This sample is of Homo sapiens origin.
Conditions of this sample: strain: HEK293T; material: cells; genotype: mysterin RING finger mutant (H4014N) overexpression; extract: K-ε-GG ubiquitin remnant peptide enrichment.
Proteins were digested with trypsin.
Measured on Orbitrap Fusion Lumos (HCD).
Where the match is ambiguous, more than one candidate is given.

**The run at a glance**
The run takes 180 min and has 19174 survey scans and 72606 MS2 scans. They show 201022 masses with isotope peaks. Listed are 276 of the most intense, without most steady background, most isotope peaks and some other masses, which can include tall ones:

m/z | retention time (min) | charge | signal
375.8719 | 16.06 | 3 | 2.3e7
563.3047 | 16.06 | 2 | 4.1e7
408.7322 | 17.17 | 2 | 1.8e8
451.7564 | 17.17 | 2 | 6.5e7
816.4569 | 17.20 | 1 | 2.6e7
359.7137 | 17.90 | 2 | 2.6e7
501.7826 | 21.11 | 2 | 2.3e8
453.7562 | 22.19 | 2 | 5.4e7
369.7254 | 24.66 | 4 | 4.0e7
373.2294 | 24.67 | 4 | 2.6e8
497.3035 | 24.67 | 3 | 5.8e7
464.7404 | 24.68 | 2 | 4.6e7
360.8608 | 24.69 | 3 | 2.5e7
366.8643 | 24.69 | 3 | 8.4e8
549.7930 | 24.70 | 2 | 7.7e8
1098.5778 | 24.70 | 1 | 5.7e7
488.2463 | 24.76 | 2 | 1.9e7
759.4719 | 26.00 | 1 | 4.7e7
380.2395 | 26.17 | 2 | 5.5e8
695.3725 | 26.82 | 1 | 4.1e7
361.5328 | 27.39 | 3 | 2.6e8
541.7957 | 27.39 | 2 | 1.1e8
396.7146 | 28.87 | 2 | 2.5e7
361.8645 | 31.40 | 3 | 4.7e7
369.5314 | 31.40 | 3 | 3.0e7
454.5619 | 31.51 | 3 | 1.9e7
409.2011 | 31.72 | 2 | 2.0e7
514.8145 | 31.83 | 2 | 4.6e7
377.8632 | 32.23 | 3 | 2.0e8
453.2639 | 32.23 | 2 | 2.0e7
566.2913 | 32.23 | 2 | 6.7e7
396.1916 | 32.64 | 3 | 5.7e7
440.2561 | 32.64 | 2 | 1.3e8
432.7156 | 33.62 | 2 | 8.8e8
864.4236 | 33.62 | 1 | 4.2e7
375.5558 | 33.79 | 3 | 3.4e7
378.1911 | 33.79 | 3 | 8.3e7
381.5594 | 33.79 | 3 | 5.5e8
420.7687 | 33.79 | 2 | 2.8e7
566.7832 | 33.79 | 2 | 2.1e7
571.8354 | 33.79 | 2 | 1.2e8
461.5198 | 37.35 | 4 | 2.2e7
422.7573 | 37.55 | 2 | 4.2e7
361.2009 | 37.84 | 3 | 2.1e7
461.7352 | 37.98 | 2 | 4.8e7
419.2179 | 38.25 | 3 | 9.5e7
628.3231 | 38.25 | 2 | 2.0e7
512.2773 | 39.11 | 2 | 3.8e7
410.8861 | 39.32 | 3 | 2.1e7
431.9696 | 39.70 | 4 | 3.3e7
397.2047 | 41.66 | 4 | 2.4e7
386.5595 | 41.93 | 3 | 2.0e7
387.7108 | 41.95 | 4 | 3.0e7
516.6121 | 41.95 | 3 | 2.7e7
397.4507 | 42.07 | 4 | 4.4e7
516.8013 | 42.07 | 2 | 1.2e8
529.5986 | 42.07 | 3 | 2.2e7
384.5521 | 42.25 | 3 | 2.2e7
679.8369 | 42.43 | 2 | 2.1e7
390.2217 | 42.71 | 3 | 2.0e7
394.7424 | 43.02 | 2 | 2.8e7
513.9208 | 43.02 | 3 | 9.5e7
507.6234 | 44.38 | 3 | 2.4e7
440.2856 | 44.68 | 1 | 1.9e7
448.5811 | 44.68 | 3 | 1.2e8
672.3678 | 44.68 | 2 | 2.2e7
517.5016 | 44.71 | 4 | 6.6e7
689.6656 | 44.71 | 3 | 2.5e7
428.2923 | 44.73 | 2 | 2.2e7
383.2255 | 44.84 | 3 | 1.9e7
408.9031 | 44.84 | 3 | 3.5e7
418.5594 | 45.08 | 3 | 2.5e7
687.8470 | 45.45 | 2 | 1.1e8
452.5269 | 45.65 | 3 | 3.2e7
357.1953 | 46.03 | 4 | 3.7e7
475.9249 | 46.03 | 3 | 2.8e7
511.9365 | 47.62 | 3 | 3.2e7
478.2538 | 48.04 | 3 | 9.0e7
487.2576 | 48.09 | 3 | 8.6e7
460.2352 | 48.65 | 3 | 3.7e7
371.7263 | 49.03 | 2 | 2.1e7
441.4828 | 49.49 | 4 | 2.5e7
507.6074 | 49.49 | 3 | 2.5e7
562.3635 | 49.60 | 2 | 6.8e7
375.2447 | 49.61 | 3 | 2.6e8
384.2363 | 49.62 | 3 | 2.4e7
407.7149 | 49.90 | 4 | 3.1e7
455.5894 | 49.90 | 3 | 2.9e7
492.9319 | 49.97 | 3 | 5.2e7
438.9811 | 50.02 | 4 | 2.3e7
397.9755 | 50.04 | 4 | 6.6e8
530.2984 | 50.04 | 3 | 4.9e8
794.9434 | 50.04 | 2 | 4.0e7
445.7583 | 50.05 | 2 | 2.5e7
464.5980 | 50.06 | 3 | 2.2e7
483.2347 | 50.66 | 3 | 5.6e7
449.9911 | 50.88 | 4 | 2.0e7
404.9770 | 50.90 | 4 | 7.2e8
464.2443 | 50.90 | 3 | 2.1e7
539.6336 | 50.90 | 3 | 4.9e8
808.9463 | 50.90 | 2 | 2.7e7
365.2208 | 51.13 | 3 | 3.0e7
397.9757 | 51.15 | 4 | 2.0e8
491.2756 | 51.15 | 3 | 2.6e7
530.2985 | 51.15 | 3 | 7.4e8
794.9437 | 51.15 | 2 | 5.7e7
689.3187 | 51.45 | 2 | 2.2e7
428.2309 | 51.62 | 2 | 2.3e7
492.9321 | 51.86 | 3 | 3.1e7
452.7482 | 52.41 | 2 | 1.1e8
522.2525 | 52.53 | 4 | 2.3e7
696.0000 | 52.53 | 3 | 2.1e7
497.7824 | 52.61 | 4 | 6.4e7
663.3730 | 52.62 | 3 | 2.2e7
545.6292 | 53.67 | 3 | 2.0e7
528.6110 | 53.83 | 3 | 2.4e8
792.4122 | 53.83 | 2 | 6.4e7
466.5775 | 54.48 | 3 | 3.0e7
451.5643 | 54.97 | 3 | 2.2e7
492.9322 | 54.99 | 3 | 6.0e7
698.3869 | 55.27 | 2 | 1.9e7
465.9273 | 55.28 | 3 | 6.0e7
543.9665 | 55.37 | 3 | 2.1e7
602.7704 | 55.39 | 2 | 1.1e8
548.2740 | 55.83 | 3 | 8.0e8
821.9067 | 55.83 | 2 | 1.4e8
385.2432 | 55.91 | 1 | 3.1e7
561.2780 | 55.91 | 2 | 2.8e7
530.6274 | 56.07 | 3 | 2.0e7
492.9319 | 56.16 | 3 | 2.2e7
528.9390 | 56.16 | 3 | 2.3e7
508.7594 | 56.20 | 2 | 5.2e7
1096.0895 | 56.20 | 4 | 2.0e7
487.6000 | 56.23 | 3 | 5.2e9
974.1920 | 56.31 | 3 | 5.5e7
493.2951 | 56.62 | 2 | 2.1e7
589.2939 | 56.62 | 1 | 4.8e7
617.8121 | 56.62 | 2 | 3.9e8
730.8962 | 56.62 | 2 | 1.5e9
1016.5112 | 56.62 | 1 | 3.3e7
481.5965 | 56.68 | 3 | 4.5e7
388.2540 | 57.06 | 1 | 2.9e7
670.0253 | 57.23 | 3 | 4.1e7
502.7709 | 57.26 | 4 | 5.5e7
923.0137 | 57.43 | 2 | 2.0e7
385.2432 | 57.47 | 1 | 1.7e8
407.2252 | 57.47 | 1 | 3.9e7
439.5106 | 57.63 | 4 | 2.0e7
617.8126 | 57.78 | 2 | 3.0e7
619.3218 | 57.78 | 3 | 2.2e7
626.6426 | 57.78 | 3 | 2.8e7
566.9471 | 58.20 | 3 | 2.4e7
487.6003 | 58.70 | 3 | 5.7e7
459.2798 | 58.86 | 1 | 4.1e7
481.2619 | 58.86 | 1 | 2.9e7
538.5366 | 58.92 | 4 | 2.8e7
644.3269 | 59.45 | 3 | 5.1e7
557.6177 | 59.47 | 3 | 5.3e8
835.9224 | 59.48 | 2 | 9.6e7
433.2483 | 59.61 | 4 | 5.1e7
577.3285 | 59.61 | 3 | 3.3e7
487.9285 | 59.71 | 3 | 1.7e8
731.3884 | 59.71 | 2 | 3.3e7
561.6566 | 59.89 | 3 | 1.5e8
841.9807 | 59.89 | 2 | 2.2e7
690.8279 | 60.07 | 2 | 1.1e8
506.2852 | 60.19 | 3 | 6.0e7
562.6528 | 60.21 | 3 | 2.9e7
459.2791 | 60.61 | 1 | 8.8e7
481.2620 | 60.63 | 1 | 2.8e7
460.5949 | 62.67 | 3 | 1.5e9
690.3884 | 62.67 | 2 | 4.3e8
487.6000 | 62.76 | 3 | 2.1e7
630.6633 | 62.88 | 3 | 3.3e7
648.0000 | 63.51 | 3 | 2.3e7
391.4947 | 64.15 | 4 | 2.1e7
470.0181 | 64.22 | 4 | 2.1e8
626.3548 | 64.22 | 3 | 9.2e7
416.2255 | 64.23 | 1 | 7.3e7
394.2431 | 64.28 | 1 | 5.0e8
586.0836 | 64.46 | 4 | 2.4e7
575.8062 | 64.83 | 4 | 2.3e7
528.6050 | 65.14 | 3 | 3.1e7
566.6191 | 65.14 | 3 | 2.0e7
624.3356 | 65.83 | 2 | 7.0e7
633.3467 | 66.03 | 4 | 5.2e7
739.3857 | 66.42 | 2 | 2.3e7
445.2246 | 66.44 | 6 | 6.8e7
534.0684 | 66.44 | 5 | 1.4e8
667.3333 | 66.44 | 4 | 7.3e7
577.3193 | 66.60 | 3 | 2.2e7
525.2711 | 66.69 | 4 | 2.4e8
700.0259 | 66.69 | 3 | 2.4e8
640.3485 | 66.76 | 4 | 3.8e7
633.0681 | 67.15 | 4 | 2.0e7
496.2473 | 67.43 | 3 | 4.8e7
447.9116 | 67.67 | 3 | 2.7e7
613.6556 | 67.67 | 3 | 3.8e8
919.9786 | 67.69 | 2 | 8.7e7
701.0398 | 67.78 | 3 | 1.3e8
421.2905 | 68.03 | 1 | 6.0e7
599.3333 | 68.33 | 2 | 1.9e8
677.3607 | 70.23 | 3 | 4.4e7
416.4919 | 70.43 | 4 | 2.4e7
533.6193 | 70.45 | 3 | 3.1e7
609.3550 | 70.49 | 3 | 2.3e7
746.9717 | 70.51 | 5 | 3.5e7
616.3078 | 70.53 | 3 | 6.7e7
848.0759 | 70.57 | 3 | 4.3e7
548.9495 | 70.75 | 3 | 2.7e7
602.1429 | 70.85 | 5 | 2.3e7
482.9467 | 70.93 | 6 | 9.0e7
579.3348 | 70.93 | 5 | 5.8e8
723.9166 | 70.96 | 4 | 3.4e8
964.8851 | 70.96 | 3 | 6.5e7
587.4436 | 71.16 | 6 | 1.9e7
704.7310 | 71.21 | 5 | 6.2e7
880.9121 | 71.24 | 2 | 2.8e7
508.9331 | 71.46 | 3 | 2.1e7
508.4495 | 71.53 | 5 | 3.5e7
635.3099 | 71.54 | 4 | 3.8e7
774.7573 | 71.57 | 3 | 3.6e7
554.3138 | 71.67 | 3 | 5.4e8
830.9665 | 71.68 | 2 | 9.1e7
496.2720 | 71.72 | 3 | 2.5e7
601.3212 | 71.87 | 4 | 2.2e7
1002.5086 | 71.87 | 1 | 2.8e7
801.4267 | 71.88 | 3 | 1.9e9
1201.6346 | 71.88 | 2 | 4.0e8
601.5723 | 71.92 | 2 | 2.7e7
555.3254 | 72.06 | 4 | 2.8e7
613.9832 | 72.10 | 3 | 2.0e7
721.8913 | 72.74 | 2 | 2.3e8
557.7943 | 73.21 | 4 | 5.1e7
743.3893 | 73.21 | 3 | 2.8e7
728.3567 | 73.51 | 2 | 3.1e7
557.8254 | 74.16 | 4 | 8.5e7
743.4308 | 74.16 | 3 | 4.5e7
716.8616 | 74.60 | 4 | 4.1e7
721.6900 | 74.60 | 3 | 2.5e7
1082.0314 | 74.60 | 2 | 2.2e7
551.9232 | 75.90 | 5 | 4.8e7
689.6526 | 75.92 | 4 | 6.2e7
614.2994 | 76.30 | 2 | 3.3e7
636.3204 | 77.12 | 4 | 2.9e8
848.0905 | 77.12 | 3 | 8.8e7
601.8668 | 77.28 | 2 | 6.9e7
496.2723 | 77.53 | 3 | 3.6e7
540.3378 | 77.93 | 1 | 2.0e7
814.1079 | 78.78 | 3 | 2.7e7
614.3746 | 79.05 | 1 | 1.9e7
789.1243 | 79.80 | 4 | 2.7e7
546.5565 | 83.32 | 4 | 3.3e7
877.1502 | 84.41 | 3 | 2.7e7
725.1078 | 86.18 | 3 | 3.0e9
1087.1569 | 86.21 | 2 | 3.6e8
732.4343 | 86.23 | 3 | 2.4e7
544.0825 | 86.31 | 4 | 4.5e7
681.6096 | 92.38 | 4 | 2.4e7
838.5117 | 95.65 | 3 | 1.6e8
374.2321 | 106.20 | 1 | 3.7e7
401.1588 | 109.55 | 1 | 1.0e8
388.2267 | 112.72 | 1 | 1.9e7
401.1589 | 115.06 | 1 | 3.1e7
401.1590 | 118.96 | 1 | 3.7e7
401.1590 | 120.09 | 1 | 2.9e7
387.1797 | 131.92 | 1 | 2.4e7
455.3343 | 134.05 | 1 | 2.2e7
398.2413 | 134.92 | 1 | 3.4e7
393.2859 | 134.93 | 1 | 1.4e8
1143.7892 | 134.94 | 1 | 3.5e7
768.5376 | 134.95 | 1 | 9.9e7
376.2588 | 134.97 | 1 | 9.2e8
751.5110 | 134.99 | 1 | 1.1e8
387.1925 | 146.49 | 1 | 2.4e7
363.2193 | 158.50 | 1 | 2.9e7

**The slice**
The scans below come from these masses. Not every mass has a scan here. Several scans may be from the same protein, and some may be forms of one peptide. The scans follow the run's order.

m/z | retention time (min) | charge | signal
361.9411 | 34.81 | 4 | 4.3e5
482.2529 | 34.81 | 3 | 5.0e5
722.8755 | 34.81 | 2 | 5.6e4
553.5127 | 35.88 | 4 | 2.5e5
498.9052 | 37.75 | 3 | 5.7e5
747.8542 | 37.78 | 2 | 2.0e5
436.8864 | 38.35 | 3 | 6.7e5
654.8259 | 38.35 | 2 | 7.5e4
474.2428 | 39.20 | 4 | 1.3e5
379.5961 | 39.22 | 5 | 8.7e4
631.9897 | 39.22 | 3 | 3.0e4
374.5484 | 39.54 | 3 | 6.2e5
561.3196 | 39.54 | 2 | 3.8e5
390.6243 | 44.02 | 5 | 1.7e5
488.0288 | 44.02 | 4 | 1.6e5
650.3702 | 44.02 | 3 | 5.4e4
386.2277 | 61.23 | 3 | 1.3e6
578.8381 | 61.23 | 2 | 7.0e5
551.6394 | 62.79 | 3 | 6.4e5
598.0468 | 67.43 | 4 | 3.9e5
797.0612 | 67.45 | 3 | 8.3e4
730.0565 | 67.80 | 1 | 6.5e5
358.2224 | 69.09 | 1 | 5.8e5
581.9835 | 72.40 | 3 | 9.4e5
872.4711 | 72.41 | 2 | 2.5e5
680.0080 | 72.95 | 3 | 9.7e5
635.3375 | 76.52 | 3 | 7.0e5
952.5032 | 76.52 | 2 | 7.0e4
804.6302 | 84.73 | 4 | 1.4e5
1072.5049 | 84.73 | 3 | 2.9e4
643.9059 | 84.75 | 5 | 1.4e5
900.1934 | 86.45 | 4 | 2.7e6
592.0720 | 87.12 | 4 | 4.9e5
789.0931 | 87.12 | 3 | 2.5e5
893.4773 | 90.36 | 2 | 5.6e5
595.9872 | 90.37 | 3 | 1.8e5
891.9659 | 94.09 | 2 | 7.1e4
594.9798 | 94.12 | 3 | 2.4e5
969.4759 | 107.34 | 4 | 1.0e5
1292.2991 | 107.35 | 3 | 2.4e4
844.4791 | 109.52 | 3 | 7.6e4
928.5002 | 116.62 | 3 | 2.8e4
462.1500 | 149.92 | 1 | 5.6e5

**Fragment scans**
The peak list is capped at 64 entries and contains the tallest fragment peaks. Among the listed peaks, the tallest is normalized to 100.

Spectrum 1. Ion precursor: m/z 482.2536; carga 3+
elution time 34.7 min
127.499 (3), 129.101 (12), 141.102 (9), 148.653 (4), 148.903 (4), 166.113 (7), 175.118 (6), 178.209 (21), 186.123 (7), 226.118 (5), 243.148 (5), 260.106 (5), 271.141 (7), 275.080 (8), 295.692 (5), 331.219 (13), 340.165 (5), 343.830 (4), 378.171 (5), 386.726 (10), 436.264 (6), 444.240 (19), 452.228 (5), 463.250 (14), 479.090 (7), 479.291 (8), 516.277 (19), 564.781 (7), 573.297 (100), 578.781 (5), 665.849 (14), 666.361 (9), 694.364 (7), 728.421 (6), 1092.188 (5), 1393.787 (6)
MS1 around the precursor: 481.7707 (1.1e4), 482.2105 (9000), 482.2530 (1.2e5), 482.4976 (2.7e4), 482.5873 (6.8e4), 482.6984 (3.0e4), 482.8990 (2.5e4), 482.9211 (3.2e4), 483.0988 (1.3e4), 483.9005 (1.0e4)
Marked peaks: y1 +R at 175.12 | y2 +R at 331.22 | y2++ at 166.11 | y7++ at 386.73 | y8++ +V at 436.26 | y9++ +C(cam) at 516.28 | y10++ +N at 573.30 | y11++ +K(gg) at 694.36 | y10-NH3++ at 564.78 | C(cam)V internal at 260.11 | NC(cam) internal at 275.08
Best hit: GK(gg)NC(cam)VAIAADRR
Reliability: confident, 99%
From: Proteasome subunit beta type-3 (PSMB3, P49720)

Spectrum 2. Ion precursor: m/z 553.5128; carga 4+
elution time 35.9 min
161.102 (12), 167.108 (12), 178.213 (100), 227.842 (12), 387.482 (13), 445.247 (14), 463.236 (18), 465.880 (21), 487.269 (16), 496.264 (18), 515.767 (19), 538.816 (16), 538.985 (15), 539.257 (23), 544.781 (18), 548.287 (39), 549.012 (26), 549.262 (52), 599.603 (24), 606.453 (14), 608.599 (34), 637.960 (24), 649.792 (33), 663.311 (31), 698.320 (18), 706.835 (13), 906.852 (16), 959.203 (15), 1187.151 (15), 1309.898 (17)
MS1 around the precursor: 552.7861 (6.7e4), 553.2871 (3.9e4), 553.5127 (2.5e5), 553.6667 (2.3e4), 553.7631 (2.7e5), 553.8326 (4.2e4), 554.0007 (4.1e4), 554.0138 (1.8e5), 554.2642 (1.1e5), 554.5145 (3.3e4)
Marked peaks: y4 at 548.29 | y5 +D at 663.31 | y11++ at 698.32 | y11+++ at 465.88 | b10++ at 649.79 | b14+++ at 608.60 | parent-H2O++++ at 549.01 | parent-NH3++++ at 549.26
Best hit: K(gg)KC(cam)PSTHSEELHDC(cam)IQK
Reliability: possible, 55%
Also possible: KK(gg)C(cam)PSTHSEELHDC(cam)IQK (unlikely, 35%)
From: Glutamate--cysteine ligase regulatory subunit (GCLM, P48507)

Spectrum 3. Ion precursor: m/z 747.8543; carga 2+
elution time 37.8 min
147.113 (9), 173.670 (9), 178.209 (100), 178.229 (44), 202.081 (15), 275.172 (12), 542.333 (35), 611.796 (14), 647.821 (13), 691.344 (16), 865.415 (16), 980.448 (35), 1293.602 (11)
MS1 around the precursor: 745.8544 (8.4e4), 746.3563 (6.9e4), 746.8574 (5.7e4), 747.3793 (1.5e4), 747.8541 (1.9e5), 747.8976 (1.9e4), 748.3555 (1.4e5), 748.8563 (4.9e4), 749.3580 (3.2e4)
Marked peaks: y1 +K at 147.11 | y2 +Q at 275.17 | y5 +PAV at 542.33 | y7 +C(cam)Y at 865.42 | y8 +D at 980.45 | y9++ +K(gg) at 611.80 | y10 +A at 1293.60 | b2 +NS at 202.08
Best hit: NSAK(gg)DC(cam)YPAVQK
Reliability: confident, 99%
From: Importin subunit beta-1 (KPNB1, Q14974)

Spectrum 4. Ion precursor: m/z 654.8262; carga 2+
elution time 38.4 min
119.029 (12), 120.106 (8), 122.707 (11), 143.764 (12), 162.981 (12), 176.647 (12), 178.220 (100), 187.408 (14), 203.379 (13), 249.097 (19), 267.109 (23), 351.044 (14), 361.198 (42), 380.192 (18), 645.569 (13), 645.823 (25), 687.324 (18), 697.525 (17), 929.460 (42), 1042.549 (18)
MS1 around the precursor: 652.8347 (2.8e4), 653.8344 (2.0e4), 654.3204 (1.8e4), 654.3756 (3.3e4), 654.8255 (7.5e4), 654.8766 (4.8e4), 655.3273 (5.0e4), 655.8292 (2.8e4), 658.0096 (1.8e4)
Marked peaks: y2 +WR at 361.20 | y5 +NPD at 687.32 | y6 +K(gg) at 929.46 | y7 +I at 1042.55 | b2 +EH at 267.11 | b3 +I at 380.19 | b2-H2O at 249.10 | parent-H2O++ at 645.82
Best hit: EHIK(gg)NPDWR
Reliability: confident, 99%
From: Importin subunit beta-1 (KPNB1, Q14974)

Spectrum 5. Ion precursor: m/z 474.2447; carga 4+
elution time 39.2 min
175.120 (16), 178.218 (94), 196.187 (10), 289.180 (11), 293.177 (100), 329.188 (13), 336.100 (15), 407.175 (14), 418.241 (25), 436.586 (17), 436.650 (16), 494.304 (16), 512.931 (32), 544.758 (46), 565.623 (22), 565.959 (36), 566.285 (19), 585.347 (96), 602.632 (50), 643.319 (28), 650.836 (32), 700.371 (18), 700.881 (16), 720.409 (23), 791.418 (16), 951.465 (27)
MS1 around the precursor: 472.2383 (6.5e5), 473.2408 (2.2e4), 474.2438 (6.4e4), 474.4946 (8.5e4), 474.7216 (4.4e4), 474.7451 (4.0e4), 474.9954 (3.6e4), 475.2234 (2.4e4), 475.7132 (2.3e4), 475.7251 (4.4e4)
Marked peaks: y1 +R at 175.12 | y4 +GVS at 418.24 | y6 +K(gg)M at 791.42 | y7 +C(cam) at 951.47 | y8++ +H at 544.76 | y10++ +LV at 650.84 | y11++ +V at 700.37 | y12+++ +H at 512.93 | y14+++ +GT at 565.62 | y14+++ iso1 at 565.96
Best hit: AQGTHVLVHC(cam)K(gg)MGVSR
Reliability: confident, 99%
From: Protein phosphatase Slingshot homolog 3 (SSH3, Q8TE77)

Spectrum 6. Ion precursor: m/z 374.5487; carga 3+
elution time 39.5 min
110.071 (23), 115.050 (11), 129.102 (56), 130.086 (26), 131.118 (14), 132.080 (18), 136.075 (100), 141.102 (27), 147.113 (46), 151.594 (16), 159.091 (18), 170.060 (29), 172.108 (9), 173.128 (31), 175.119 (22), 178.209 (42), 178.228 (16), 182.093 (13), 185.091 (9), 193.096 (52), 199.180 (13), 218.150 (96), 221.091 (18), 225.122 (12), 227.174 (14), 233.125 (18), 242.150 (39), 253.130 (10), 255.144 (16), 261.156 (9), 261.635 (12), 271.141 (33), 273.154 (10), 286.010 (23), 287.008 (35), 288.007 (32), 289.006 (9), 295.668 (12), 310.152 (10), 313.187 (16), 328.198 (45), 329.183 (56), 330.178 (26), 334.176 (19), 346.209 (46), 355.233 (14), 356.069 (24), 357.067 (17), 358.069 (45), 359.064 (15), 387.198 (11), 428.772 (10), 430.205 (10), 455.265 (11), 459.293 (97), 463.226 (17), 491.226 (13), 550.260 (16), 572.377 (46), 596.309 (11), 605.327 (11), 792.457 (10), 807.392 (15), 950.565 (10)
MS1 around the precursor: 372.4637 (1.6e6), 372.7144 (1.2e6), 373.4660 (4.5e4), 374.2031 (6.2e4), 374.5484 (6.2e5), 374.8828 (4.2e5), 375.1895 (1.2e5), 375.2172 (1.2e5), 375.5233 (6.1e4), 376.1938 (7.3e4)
Marked peaks: y1 +K at 147.11 | y2 +A at 218.15 | y3 +Q at 346.21 | y4 +L at 459.29 | y5 +I at 572.38 | y7 +GY at 792.46 | b2 +SK(gg) at 330.18 | b3 +G at 387.20 | b4 +Y at 550.26 | y1-H2O at 129.10 | y1-NH3 at 130.09 | y3-H2O at 328.20 | y3-NH3 at 329.18 | LQA internal at 313.19 | GYI internal at 334.18 | ILQ internal at 355.23 | K(gg)GY internal at 463.23 | immonium Y at 136.08
Best hit: SK(gg)GYILQAK
Reliability: confident, 99%
From: Glutamate--cysteine ligase regulatory subunit (GCLM, P48507)

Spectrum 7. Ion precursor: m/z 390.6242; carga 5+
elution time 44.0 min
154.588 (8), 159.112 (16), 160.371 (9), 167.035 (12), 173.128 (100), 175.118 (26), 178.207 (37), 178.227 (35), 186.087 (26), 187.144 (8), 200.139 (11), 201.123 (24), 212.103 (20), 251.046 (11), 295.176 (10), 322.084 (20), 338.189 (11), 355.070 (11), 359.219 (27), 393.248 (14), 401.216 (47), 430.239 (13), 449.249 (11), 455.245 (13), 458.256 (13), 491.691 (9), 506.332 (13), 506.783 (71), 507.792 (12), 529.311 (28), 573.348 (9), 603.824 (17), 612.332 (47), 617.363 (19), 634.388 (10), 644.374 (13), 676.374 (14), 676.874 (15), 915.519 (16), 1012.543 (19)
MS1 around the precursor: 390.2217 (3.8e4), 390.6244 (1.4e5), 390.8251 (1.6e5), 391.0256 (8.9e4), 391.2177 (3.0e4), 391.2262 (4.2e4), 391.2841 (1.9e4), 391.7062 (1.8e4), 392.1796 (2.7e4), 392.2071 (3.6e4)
Marked peaks: y1 +R at 175.12 | y3 +PE at 401.22 | y4 +K at 529.31 | y7 +GSK(gg) at 915.52 | y7++ at 458.26 | y8 +P at 1012.54 | y8++ at 506.78 | y8+++ at 338.19 | y10++ +PN at 612.33 | y11++ +K at 676.37 | y7-H2O++ at 449.25 | y10-NH3++ at 603.82 | a2 at 159.11 | y11++ iso1 at 676.87
Best hit: VSLANLKPNPGSK(gg)KPER
Reliability: probable, 85%
From: Large ribosomal subunit protein uL15m (MRPL15, Q9P015)

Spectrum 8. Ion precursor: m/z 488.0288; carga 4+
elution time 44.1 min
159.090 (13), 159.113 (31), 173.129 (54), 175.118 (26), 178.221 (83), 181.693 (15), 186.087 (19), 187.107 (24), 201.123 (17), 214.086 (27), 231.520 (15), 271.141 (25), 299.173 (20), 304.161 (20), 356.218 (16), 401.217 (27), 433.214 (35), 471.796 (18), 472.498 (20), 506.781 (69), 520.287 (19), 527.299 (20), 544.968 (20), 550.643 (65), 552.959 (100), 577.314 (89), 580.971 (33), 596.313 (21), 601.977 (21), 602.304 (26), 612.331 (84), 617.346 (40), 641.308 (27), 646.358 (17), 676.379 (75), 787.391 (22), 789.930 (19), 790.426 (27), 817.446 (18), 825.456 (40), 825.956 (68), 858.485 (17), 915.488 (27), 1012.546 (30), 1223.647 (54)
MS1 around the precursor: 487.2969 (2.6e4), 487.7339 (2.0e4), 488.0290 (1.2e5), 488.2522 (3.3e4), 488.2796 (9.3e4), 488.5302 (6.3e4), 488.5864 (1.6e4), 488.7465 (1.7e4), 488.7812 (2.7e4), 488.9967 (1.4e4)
The same neutral mass as scan 7, at another charge and at about the same time. A modification may sit on another residue here, which would move the fragments between the two sites. The peaks in common include that scan's y1, y3, y8, y8++, y10++ and y11++.
Marked peaks: y1 +R at 175.12 | y2 +E at 304.16 | y3 +P at 401.22 | y6 +SKK(gg) at 858.49 | y7 +G at 915.49 | y8 +P at 1012.55 | y8++ at 506.78 | y10 +PN at 1223.65 | y10++ at 612.33 | y11++ +K at 676.38 | y13++ +NL at 789.93 | y14++ +A at 825.46 | y14+++ at 550.64 | y16+++ +SL at 617.35 | b2 +VS at 187.11 | a2 at 159.11 | SL-CO internal at 173.13 | AN internal at 186.09 | SL internal at 201.12 | LAN internal at 299.17 | y13++ iso1 at 790.43 | y14++ iso1 at 825.96
Best hit: VSLANLKPNPGSKK(gg)PER
Reliability: possible, 60%
Also possible: VSLANLKPNPGSK(gg)KPER (possible, 40%)
From: Large ribosomal subunit protein uL15m (MRPL15, Q9P015)

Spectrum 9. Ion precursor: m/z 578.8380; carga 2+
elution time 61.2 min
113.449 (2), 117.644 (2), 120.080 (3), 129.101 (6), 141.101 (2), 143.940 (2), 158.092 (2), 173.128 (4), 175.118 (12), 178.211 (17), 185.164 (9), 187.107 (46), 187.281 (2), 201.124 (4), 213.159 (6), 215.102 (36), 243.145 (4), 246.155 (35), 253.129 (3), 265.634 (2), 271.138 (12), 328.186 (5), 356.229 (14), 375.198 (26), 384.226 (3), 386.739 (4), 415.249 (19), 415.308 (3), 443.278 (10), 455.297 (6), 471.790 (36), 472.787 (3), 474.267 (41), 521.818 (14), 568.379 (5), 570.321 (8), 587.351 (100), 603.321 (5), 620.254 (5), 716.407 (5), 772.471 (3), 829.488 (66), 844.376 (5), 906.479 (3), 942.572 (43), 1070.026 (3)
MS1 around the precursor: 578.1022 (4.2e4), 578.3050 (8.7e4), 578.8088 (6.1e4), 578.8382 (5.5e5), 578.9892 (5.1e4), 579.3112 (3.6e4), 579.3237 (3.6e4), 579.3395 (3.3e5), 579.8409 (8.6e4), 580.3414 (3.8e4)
Marked peaks: y1 +R at 175.12 | y2 +A at 246.16 | y3 +E at 375.20 | y4 +V at 474.27 | y5 +L at 587.35 | y6 +K(gg) at 829.49 | y6++ at 415.25 | y7 +L at 942.57 | y7++ at 471.79 | b2 +DV at 215.10 | b3 +L at 328.19 | b4 +K(gg) at 570.32 | y1-NH3 at 158.09 | a2 at 187.11 | VL-CO internal at 185.16 | VL internal at 213.16 | LK(gg) internal at 356.23 | VLK(gg) internal at 455.30 | VLK(gg)L internal at 568.38
Best hit: DVLK(gg)LVEAR
Reliability: confident, 99%
From: Importin subunit beta-1 (KPNB1, Q14974)

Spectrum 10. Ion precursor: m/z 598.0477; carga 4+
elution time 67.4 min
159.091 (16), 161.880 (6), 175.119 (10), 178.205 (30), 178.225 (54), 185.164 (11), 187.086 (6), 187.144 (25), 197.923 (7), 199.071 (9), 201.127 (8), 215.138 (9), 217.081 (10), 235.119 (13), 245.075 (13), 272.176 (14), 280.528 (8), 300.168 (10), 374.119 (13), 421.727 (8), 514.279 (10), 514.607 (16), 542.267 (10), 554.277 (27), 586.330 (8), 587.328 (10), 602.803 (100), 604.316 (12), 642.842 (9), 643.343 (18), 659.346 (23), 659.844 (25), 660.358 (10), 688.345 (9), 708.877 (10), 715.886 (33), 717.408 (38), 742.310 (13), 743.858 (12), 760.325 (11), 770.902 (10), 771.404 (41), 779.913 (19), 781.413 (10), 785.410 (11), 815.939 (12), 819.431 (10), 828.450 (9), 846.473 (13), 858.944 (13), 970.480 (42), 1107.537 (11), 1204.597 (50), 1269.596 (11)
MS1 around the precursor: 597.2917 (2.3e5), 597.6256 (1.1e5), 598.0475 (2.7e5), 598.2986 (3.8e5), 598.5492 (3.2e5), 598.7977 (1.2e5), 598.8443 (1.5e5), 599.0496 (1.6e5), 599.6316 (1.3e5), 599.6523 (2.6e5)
Marked peaks: y1 +R at 175.12 | y4 +ETH at 542.27 | y6 +WK(gg) at 970.48 | y7 +H at 1107.54 | y7++ at 554.28 | y8 +P at 1204.60 | y8++ at 602.80 | y9++ +L at 659.35 | y10++ +L at 715.89 | y11++ +Q at 779.91 | y13++ +SA at 858.94 | b2 +LW at 300.17 | b6 at 760.33 | y11-H2O++ at 770.90 | y11-NH3++ at 771.40 | b6-H2O at 742.31 | a2 at 272.18 | ES-H2O internal at 199.07 | ES internal at 217.08 | PH internal at 235.12 | DE internal at 245.08 | DEE internal at 374.12 | immonium W at 159.09 | y9++ iso1 at 659.84
Best hit: LWDEESAQLLPHWK(gg)ETHR
Reliability: confident, 99%
From: Protein phosphatase Slingshot homolog 3 (SSH3, Q8TE77)

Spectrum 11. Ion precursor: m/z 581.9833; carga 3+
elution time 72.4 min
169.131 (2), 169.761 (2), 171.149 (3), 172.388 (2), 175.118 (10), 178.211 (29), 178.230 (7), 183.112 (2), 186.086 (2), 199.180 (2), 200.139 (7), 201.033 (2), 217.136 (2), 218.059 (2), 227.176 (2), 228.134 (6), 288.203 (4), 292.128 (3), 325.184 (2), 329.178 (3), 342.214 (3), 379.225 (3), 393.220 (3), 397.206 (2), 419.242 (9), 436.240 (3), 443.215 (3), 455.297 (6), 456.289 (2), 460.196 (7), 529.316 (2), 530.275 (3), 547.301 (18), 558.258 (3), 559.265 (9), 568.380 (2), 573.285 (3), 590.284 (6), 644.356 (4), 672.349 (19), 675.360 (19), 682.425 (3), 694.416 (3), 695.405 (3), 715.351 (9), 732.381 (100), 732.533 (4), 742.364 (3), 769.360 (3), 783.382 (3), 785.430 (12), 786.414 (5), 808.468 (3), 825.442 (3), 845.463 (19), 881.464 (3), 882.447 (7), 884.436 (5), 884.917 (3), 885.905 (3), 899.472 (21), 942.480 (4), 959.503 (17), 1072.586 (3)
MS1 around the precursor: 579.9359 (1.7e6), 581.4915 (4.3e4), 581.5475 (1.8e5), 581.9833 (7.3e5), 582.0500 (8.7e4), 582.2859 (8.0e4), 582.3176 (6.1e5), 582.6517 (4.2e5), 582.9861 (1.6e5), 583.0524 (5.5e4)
Marked peaks: y1 +R at 175.12 | y2 +L at 288.20 | y3 +M at 419.24 | y4 +Q at 547.30 | y5 +Q at 675.36 | y6 +G at 732.38 | y7 +I at 845.46 | y8 +N at 959.50 | y9 +L at 1072.59 | b2 +GC(cam) at 218.06 | b3 +K(gg) at 460.20 | b4 +V at 559.27 | b5 +L at 672.35 | b6 +L at 785.43 | b6++ at 393.22 | b7 +N at 899.47 | y4-NH3 at 530.28 | y6-NH3 at 715.35 | y8-NH3 at 942.48 | b7-H2O at 881.46 | b7-NH3 at 882.45 | a5 at 644.36 | GQ internal at 186.09 | LL-CO internal at 199.18 | LN-CO internal at 200.14 | LL internal at 227.18 | LN internal at 228.13 | K(gg)V internal at 342.21 | K(gg)VL internal at 455.30 | K(gg)VLL internal at 568.38
Best hit: GC(cam)K(gg)VLLNIGQQMLR
Reliability: confident, 99%
From: High affinity cationic amino acid transporter 1 (SLC7A1, P30825)

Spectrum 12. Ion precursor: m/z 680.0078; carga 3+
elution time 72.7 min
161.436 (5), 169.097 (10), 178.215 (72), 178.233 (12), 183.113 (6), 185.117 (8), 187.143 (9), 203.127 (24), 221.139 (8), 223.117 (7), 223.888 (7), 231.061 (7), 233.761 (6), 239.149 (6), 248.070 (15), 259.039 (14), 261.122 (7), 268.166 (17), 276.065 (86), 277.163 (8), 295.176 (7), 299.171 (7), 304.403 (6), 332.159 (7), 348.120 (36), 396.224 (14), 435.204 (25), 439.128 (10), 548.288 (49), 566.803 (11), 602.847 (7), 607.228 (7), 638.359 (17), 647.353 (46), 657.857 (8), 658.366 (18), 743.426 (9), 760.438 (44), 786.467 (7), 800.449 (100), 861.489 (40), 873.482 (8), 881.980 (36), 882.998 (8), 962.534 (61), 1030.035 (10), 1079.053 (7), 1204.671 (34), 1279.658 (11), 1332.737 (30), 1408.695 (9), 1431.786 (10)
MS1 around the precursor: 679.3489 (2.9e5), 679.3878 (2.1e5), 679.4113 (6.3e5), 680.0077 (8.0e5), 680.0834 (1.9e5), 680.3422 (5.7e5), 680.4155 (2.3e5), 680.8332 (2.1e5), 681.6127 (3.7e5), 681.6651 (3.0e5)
Marked peaks: y3 +MER at 435.20 | y4 +I at 548.29 | y5 +V at 647.35 | y6 +L at 760.44 | y7 +T at 861.49 | y8 +T at 962.53 | y9 +K(gg) at 1204.67 | y9++ at 602.85 | y10 +Q at 1332.74 | y11 +V at 1431.79 | y13++ +PA at 800.45 | y14++ +Y at 881.98 | b2 +DC(cam) at 276.07 | b3 +Y at 439.13 | y10-H2O++ at 657.86 | a2 at 248.07 | PA internal at 169.10 | YP internal at 261.12 | PAV internal at 268.17 | AVQ internal at 299.17 | YPA internal at 332.16 | PAVQ internal at 396.22 | PAVQK(gg) internal at 638.36
Best hit: DC(cam)YPAVQK(gg)TTLVIMER
Reliability: confident, 99%
From: Importin subunit beta-1 (KPNB1, Q14974)

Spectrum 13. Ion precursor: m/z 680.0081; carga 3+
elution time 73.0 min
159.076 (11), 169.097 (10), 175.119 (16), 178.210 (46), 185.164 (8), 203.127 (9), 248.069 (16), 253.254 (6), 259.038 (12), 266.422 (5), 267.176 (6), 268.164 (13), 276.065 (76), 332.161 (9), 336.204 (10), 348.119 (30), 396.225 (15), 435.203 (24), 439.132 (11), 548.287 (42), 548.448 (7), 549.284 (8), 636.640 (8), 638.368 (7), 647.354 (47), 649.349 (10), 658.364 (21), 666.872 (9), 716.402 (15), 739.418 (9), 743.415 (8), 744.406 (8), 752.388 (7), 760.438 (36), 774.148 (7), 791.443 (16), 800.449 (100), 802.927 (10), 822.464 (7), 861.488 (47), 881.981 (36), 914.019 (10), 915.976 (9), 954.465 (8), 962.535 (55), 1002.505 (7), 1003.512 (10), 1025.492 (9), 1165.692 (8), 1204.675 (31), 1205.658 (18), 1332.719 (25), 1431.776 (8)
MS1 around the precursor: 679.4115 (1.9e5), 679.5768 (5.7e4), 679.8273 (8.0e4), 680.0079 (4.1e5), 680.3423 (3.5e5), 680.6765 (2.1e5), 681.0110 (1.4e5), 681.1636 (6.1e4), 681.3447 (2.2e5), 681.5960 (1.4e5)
Same precursor as scan 12 and at about the same time. Shared peaks include that scan's y4, y5, y6, y7, y8, y9, y13++ and y14++.
Marked peaks: y1 +R at 175.12 | y3 +ME at 435.20 | y4 +I at 548.29 | y5 +V at 647.35 | y6 +L at 760.44 | y7 +T at 861.49 | y8 +T at 962.54 | y9 +K(gg) at 1204.68 | y10++ +Q at 666.87 | y11++ +V at 716.40 | y13++ +PA at 800.45 | y14++ +Y at 881.98 | b2 +DC(cam) at 276.07 | b3 +Y at 439.13 | y6-NH3 at 743.42 | y13-H2O++ at 791.44 | a2 at 248.07 | PA internal at 169.10 | PAV internal at 268.16 | YPA internal at 332.16 | PAVQ internal at 396.23 | PAVQK(gg) internal at 638.37
Best hit: DC(cam)YPAVQK(gg)TTLVIMER
Reliability: confident, 99%
From: Importin subunit beta-1 (KPNB1, Q14974)

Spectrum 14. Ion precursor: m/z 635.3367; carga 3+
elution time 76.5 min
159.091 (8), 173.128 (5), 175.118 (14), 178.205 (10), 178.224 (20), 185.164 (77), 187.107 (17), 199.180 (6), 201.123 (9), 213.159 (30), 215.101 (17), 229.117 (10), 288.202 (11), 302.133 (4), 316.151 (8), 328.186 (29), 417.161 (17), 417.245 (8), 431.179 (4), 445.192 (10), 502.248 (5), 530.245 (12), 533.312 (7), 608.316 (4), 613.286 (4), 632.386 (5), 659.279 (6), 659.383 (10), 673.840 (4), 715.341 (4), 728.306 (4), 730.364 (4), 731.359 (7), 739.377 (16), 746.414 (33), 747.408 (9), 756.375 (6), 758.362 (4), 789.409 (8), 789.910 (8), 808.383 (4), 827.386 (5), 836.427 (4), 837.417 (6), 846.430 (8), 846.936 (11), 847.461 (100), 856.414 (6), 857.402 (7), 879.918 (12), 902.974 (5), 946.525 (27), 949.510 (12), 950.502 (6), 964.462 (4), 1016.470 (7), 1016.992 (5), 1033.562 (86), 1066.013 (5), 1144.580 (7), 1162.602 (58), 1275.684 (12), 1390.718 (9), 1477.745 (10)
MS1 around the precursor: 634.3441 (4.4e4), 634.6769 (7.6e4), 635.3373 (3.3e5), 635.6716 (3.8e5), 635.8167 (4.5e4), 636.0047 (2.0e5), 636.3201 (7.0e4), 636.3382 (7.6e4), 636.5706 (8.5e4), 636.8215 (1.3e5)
Marked peaks: y1 +R at 175.12 | y2 +I at 288.20 | y3 +E at 417.25 | y4 +K(gg) at 659.38 | y5 +S at 746.41 | y6 +T at 847.46 | y7 +V at 946.53 | y8 +S at 1033.56 | y9 +E at 1162.60 | y10 +L at 1275.68 | y11 +D at 1390.72 | y12 +S at 1477.75 | y12++ at 739.38 | y14++ +DV at 846.43 | y15++ +L at 902.97 | b2 +VL at 213.16 | b3 +D at 328.19 | y12-H2O++ at 730.36 | y14-H2O++ at 837.42 | a2 at 185.16 | VT-CO internal at 173.13 | VS internal at 187.11 | VT internal at 201.12 | DV internal at 215.10 | LD internal at 229.12 | DVS internal at 302.13 | SDL internal at 316.15 | DVSD internal at 417.16 | SDLE internal at 445.19 | y14++ iso1 at 846.94
Best hit: VLDVSDLESVTSK(gg)EIR
Reliability: confident, 99%
From: Protein phosphatase Slingshot homolog 3 (SSH3, Q8TE77)

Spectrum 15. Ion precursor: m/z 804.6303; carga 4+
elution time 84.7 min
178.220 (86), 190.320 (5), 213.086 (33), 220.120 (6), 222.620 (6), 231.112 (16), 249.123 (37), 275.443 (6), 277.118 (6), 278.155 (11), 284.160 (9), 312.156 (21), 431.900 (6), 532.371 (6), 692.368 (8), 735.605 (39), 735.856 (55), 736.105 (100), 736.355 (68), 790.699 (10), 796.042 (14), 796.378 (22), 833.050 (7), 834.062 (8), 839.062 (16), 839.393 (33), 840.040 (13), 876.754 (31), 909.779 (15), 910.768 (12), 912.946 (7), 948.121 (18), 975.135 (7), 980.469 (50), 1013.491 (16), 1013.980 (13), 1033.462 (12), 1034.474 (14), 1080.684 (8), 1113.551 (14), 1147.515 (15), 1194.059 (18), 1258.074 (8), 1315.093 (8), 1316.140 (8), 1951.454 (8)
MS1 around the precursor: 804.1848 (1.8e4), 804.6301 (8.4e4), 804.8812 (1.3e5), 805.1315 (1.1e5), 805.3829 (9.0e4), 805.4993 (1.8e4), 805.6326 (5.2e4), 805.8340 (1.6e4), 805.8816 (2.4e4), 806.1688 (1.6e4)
Marked peaks: y2 +MK at 278.16 | y8 at 1033.46 | y9 +N at 1147.52 | y16++ at 1013.49 | y18++ +TV at 1113.55 | y19+++ +C(cam) at 796.04 | y20++ +E at 1258.07 | y20+++ at 839.06 | y21+++ +L at 876.75 | y22+++ +V at 909.78 | y23+++ +D at 948.12 | y24+++ +P at 980.47 | y24++++ at 735.61 | b2 +EF at 277.12 | a2 at 249.12 | PDV internal at 312.16 | y24++++ iso1 at 735.86 | y24++++ iso2 at 736.11 | y24++++ iso3 at 736.36 | y19+++ iso1 at 796.38 | y20+++ iso1 at 839.39 | y8 iso1 at 1034.47
Best hit: EFPDVLEC(cam)TVSHAVEK(gg)INPDEREEMK
Reliability: probable, 90%
From: Glutamate--cysteine ligase regulatory subunit (GCLM, P48507)

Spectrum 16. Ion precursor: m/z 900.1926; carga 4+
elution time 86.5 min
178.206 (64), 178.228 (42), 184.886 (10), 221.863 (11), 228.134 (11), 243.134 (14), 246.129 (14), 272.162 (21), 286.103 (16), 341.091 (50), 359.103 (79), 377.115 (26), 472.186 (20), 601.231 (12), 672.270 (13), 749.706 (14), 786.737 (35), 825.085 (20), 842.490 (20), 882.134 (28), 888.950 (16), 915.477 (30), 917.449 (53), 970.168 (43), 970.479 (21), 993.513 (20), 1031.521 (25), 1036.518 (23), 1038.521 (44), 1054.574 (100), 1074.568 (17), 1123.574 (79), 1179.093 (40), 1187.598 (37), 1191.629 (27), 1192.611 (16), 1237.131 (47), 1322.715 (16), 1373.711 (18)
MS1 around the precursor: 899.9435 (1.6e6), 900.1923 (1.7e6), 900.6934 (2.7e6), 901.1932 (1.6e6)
Marked peaks: y7 at 842.49 | y9 +PD at 1054.57 | y10 +H at 1191.63 | y15++ at 888.95 | y16++ +G at 917.45 | y17++ +K(gg) at 1038.52 | y19++ +GL at 1123.57 | y20++ +Q at 1187.60 | y21++ +V at 1237.13 | y21+++ at 825.09 | y24+++ +TGI at 915.48 | y26+++ +AY at 993.51 | y27+++ +E at 1036.52 | b3 +ESC(cam) at 377.12 | y20-NH3++ at 1179.09 | b3-H2O at 359.10 | b4-H2O at 472.19 | b5-H2O at 601.23 | b6-H2O at 672.27 | VQ internal at 228.13 | LE internal at 243.13 | TGI internal at 272.16
Best hit: ESC(cam)LEAYTGIVQGLK(gg)GDQENVHPDVMLVQPR selected as M+1
Reliability: probable, 90%
From: Importin subunit beta-1 (KPNB1, Q14974)

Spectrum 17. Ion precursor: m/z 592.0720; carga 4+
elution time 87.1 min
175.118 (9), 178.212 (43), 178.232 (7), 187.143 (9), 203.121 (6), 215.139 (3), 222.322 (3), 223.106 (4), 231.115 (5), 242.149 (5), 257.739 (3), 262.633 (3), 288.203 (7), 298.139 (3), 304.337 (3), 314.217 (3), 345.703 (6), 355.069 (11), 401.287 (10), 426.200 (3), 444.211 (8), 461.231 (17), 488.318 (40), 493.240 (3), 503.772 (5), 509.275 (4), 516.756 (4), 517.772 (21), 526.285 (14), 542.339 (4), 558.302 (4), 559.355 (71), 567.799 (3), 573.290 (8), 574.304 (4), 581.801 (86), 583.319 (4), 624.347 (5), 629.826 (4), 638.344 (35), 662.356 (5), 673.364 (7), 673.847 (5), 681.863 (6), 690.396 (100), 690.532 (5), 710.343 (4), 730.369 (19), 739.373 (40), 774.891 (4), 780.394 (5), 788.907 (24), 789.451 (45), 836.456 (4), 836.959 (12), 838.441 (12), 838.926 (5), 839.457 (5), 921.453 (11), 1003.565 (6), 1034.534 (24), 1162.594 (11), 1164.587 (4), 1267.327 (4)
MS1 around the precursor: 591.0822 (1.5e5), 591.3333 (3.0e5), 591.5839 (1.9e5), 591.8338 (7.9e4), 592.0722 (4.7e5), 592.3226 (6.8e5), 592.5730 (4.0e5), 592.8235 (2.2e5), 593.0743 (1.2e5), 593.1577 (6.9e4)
Marked peaks: y1 +R at 175.12 | y2 +L at 288.20 | y3 +L at 401.29 | y4 +S at 488.32 | y5 +A at 559.36 | y6 +M at 690.40 | y6++ at 345.70 | y9 +DVV at 1003.57 | b7 at 921.45 | b7++ at 461.23 | b8 +L at 1034.53 | b8++ at 517.77 | b9 +Q at 1162.59 | b9++ at 581.80 | b10++ +I at 638.34 | b11++ +S at 681.86 | b12++ +D at 739.37 | b13++ +V at 788.91 | b14++ +V at 838.44 | y6-NH3 at 673.36 | b9-NH3++ at 573.29 | b10-NH3++ at 629.83 | b12-H2O++ at 730.37 | b13-NH3++ at 780.39 | a2 at 314.22 | VM-CO internal at 203.12 | VM internal at 231.12 | LQ internal at 242.15 | QISD internal at 444.21
Best hit: K(gg)VQHQDALQISDVVMASLLR
Reliability: confident, 99%
From: Importin subunit beta-1 (KPNB1, Q14974)

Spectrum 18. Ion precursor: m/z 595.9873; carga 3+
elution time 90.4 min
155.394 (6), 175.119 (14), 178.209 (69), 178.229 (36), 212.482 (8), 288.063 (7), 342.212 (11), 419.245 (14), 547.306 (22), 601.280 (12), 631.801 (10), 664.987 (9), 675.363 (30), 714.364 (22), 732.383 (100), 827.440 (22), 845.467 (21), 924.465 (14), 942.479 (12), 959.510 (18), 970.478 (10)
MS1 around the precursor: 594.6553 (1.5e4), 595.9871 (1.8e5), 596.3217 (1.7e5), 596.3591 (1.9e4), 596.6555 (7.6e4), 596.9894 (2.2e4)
Relative to scan 11, this peptide measures about 42.01 Da heavier. Shared peaks include that scan's y1, y3, y4, y5, y6, y7 and y8. Shifted by that mass: that scan's b4 to 601.28, b5 to 714.36, b6 to 827.44.
Marked peaks: y1 +R at 175.12 | y3 +ML at 419.25 | y4 +Q at 547.31 | y5 +Q at 675.36 | y6 +G at 732.38 | y7 +I at 845.47 | y8 +N at 959.51 | b4 at 601.28 | b5 +L at 714.36 | b6 +L at 827.44 | y8-NH3 at 942.48 | b7-NH3 at 924.47 | K(gg)V internal at 342.21
Best hit: (ac)-GC(cam)K(gg)VLLNIGQQMLR
Reliability: confident, 99%
From: High affinity cationic amino acid transporter 1 (SLC7A1, P30825)

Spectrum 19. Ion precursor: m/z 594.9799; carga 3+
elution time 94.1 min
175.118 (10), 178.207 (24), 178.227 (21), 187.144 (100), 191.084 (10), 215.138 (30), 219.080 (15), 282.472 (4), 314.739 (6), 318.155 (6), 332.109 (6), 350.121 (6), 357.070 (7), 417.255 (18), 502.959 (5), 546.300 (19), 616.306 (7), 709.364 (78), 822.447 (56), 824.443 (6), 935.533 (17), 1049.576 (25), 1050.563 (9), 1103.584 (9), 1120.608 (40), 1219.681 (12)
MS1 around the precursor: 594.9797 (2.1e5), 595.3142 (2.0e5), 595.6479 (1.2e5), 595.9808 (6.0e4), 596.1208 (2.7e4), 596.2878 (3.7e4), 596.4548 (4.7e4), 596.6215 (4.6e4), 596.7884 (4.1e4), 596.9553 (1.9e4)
Marked peaks: y1 +R at 175.12 | y2 +K(gg) at 417.26 | y3 +E at 546.30 | y4 +Y at 709.36 | y5 +L at 822.45 | y6 +L at 935.53 | y7 +N at 1049.58 | y8 +A at 1120.61 | y9 +V at 1219.68 | b2 +TL at 215.14 | y8-NH3 at 1103.58 | a2 at 187.14 | MS-CO internal at 191.08 | MS internal at 219.08 | MSM-H2O internal at 332.11 | MSM internal at 350.12
Best hit: TLMSMVANLLYEK(gg)R
Reliability: confident, 99%
From: Proteasome subunit beta type-3 (PSMB3, P49720)

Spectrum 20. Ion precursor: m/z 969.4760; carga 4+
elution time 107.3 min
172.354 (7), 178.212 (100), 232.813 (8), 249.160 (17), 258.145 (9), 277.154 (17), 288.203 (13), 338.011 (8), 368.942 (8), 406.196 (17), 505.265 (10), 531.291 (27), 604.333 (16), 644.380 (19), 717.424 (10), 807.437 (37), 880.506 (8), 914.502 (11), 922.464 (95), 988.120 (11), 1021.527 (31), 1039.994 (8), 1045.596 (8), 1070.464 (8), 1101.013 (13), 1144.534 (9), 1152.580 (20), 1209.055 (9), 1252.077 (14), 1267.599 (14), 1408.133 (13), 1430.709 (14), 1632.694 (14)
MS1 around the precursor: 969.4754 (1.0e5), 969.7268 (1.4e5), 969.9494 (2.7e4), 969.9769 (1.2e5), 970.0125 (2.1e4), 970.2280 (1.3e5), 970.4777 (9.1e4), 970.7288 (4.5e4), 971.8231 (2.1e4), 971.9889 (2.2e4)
Marked peaks: y2 +LR at 288.20 | y4 +NE at 531.29 | y5 +L at 644.38 | y6 +Y at 807.44 | y7 +D at 922.46 | y8 +V at 1021.53 | y9 +M at 1152.58 | y10 +D at 1267.60 | y18++ at 1144.53 | y20++ +SQ at 1252.08 | b2 +YL at 277.15 | b3 +E at 406.20 | b4 +V at 505.27 | b5 +V at 604.33 | b6 +L at 717.42 | b9 +NTL at 1045.60 | b8-H2O at 914.50 | a2 at 249.16
Best hit: YLEVVLNTLQQASQAQVDK(gg)SDYDMVDYLNELR
Reliability: confident, 99%
From: Importin subunit beta-1 (KPNB1, Q14974)

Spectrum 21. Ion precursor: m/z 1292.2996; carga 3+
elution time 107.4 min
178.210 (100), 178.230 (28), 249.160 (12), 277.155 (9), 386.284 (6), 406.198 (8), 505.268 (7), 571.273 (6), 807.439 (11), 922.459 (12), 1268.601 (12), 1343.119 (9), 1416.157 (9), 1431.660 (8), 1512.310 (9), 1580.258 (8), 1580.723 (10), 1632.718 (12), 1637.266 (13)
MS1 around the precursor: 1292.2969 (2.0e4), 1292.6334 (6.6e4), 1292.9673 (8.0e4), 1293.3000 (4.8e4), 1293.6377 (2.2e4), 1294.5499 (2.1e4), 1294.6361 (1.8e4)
The same neutral mass as scan 20, at another charge and at about the same time. Shared peaks include that scan's b2, b3, b4, y6 and y7.
Marked peaks: y6 at 807.44 | y7 +D at 922.46 | y13 at 1632.72 | b2 +YL at 277.16 | b3 +E at 406.20 | b4 +V at 505.27 | y22-NH3++ at 1343.12 | a2 at 249.16
Best hit: YLEVVLNTLQQASQAQVDK(gg)SDYDMVDYLNELR
Reliability: possible, 60%
From: Importin subunit beta-1 (KPNB1, Q14974), if the peptide is right

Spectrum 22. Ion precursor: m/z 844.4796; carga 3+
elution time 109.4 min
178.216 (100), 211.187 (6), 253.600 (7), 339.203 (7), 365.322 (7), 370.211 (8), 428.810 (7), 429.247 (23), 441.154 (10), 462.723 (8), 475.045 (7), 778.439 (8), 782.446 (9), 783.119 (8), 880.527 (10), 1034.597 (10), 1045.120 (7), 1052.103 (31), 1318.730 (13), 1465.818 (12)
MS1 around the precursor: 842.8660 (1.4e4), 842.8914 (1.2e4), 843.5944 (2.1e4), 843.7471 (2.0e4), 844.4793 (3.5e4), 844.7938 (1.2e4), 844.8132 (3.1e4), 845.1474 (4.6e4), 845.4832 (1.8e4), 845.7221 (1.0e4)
Marked peaks: y7 at 778.44 | y13 at 1318.73 | y14 +F at 1465.82 | y20++ at 1052.10 | y21+++ +K(gg) at 782.45 | b3 +SVK(gg) at 429.25 | b7 at 880.53 | PQI internal at 339.20
Best hit: SVK(gg)PQILSVFGDIALAIGGEFKK
Reliability: possible, 60%
From: Importin subunit beta-1 (KPNB1, Q14974), if the peptide is right

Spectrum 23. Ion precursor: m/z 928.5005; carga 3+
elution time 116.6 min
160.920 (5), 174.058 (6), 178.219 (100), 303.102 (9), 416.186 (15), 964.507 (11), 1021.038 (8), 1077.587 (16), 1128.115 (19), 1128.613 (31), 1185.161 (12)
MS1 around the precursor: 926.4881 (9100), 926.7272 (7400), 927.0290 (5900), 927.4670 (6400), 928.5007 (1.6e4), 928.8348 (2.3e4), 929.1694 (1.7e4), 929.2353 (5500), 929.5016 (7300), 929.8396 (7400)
Marked peaks: y16++ at 964.51 | y17++ +L at 1021.04 | y18++ +I at 1077.59 | y19++ +T at 1128.12 | b1 +(ac)-M at 174.06 | b2 +E at 303.10 | b3 +L at 416.19 | y19++ iso1 at 1128.61
Best hit: (ac)-MELITILEK(gg)TVSPDRLELEAAQK
Reliability: probable, 85%
Also possible: (ac)-MELITILEKTVSPDRLELEAAQK(gg) (unlikely, 5%)
From: Importin subunit beta-1 (KPNB1, Q14974)

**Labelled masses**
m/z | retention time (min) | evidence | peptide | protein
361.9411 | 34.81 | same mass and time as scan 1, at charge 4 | GK(gg)NC(cam)VAIAADRR | PSMB3
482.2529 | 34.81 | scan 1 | GK(gg)NC(cam)VAIAADRR | PSMB3
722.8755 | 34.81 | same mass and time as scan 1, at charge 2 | GK(gg)NC(cam)VAIAADRR | PSMB3
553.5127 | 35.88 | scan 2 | K(gg)KC(cam)PSTHSEELHDC(cam)IQK (site uncertain) | GCLM
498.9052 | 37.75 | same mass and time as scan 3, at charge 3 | NSAK(gg)DC(cam)YPAVQK | KPNB1
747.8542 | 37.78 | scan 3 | NSAK(gg)DC(cam)YPAVQK | KPNB1
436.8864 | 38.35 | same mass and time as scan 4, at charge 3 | EHIK(gg)NPDWR | KPNB1
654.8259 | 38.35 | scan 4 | EHIK(gg)NPDWR | KPNB1
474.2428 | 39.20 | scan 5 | AQGTHVLVHC(cam)K(gg)MGVSR | SSH3
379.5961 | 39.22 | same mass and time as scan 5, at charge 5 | AQGTHVLVHC(cam)K(gg)MGVSR | SSH3
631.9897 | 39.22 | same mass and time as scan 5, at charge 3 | AQGTHVLVHC(cam)K(gg)MGVSR | SSH3
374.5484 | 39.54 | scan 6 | SK(gg)GYILQAK | GCLM
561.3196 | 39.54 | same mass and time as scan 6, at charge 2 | SK(gg)GYILQAK | GCLM
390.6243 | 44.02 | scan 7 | VSLANLKPNPGSK(gg)KPER | MRPL15
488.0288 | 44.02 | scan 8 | VSLANLKPNPGSKK(gg)PER (site uncertain) | MRPL15
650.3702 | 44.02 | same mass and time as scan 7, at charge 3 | VSLANLKPNPGSK(gg)KPER | MRPL15
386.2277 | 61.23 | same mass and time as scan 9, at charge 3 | DVLK(gg)LVEAR | KPNB1
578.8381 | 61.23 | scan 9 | DVLK(gg)LVEAR | KPNB1
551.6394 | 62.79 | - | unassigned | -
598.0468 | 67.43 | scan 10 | LWDEESAQLLPHWK(gg)ETHR | SSH3
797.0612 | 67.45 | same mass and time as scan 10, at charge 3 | LWDEESAQLLPHWK(gg)ETHR | SSH3
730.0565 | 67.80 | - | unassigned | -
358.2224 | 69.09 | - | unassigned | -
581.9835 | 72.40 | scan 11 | GC(cam)K(gg)VLLNIGQQMLR | SLC7A1
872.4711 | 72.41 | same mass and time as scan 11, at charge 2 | GC(cam)K(gg)VLLNIGQQMLR | SLC7A1
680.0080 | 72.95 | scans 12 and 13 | DC(cam)YPAVQK(gg)TTLVIMER | KPNB1
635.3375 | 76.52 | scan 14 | VLDVSDLESVTSK(gg)EIR | SSH3
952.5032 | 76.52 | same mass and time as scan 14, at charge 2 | VLDVSDLESVTSK(gg)EIR | SSH3
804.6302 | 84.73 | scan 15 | EFPDVLEC(cam)TVSHAVEK(gg)INPDEREEMK | GCLM
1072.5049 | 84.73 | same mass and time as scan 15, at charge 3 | EFPDVLEC(cam)TVSHAVEK(gg)INPDEREEMK | GCLM
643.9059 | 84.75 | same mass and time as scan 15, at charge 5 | EFPDVLEC(cam)TVSHAVEK(gg)INPDEREEMK | GCLM
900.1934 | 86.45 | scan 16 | ESC(cam)LEAYTGIVQGLK(gg)GDQENVHPDVMLVQPR selected as M+1 | KPNB1
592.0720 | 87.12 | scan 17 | K(gg)VQHQDALQISDVVMASLLR | KPNB1
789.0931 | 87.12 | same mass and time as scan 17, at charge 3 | K(gg)VQHQDALQISDVVMASLLR | KPNB1
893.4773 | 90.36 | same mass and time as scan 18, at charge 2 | (ac)-GC(cam)K(gg)VLLNIGQQMLR | SLC7A1
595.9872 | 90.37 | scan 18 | (ac)-GC(cam)K(gg)VLLNIGQQMLR | SLC7A1
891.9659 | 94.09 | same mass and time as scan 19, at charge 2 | TLMSMVANLLYEK(gg)R | PSMB3
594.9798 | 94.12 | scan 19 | TLMSMVANLLYEK(gg)R | PSMB3
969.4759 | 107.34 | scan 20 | YLEVVLNTLQQASQAQVDK(gg)SDYDMVDYLNELR | KPNB1
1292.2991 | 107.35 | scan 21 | YLEVVLNTLQQASQAQVDK(gg)SDYDMVDYLNELR (uncertain) | KPNB1, if the peptide is right
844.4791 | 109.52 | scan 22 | SVK(gg)PQILSVFGDIALAIGGEFKK (uncertain) | KPNB1, if the peptide is right
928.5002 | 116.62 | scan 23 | (ac)-MELITILEK(gg)TVSPDRLELEAAQK (site uncertain) | KPNB1
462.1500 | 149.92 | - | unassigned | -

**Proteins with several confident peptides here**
- Scans 1 and 19: 2 peptides of Proteasome subunit beta type-3 (PSMB3, P49720). These scans cover residues 16-27 and 86-99 of its 205 residues.
- Scans 2, 6 and 15: 3 peptides of Glutamate--cysteine ligase regulatory subunit (GCLM, P48507). These scans cover residues 33-49, 65-90 and 262-270 of its 274 residues.
- Scans 3, 4, 9, 12, 13, 16, 17, 20 and 23: 8 peptides of Importin subunit beta-1 (KPNB1, Q14974). These scans cover residues 1-23, 373-381, 538-557, 594-613, 731-793 and 832-840 of its 876 residues. Scans 21 and 22 may belong here too.
- Scans 5, 10 and 14: 3 peptides of Protein phosphatase Slingshot homolog 3 (SSH3, Q8TE77). These scans cover residues 282-297, 380-397 and 404-419 of its 659 residues.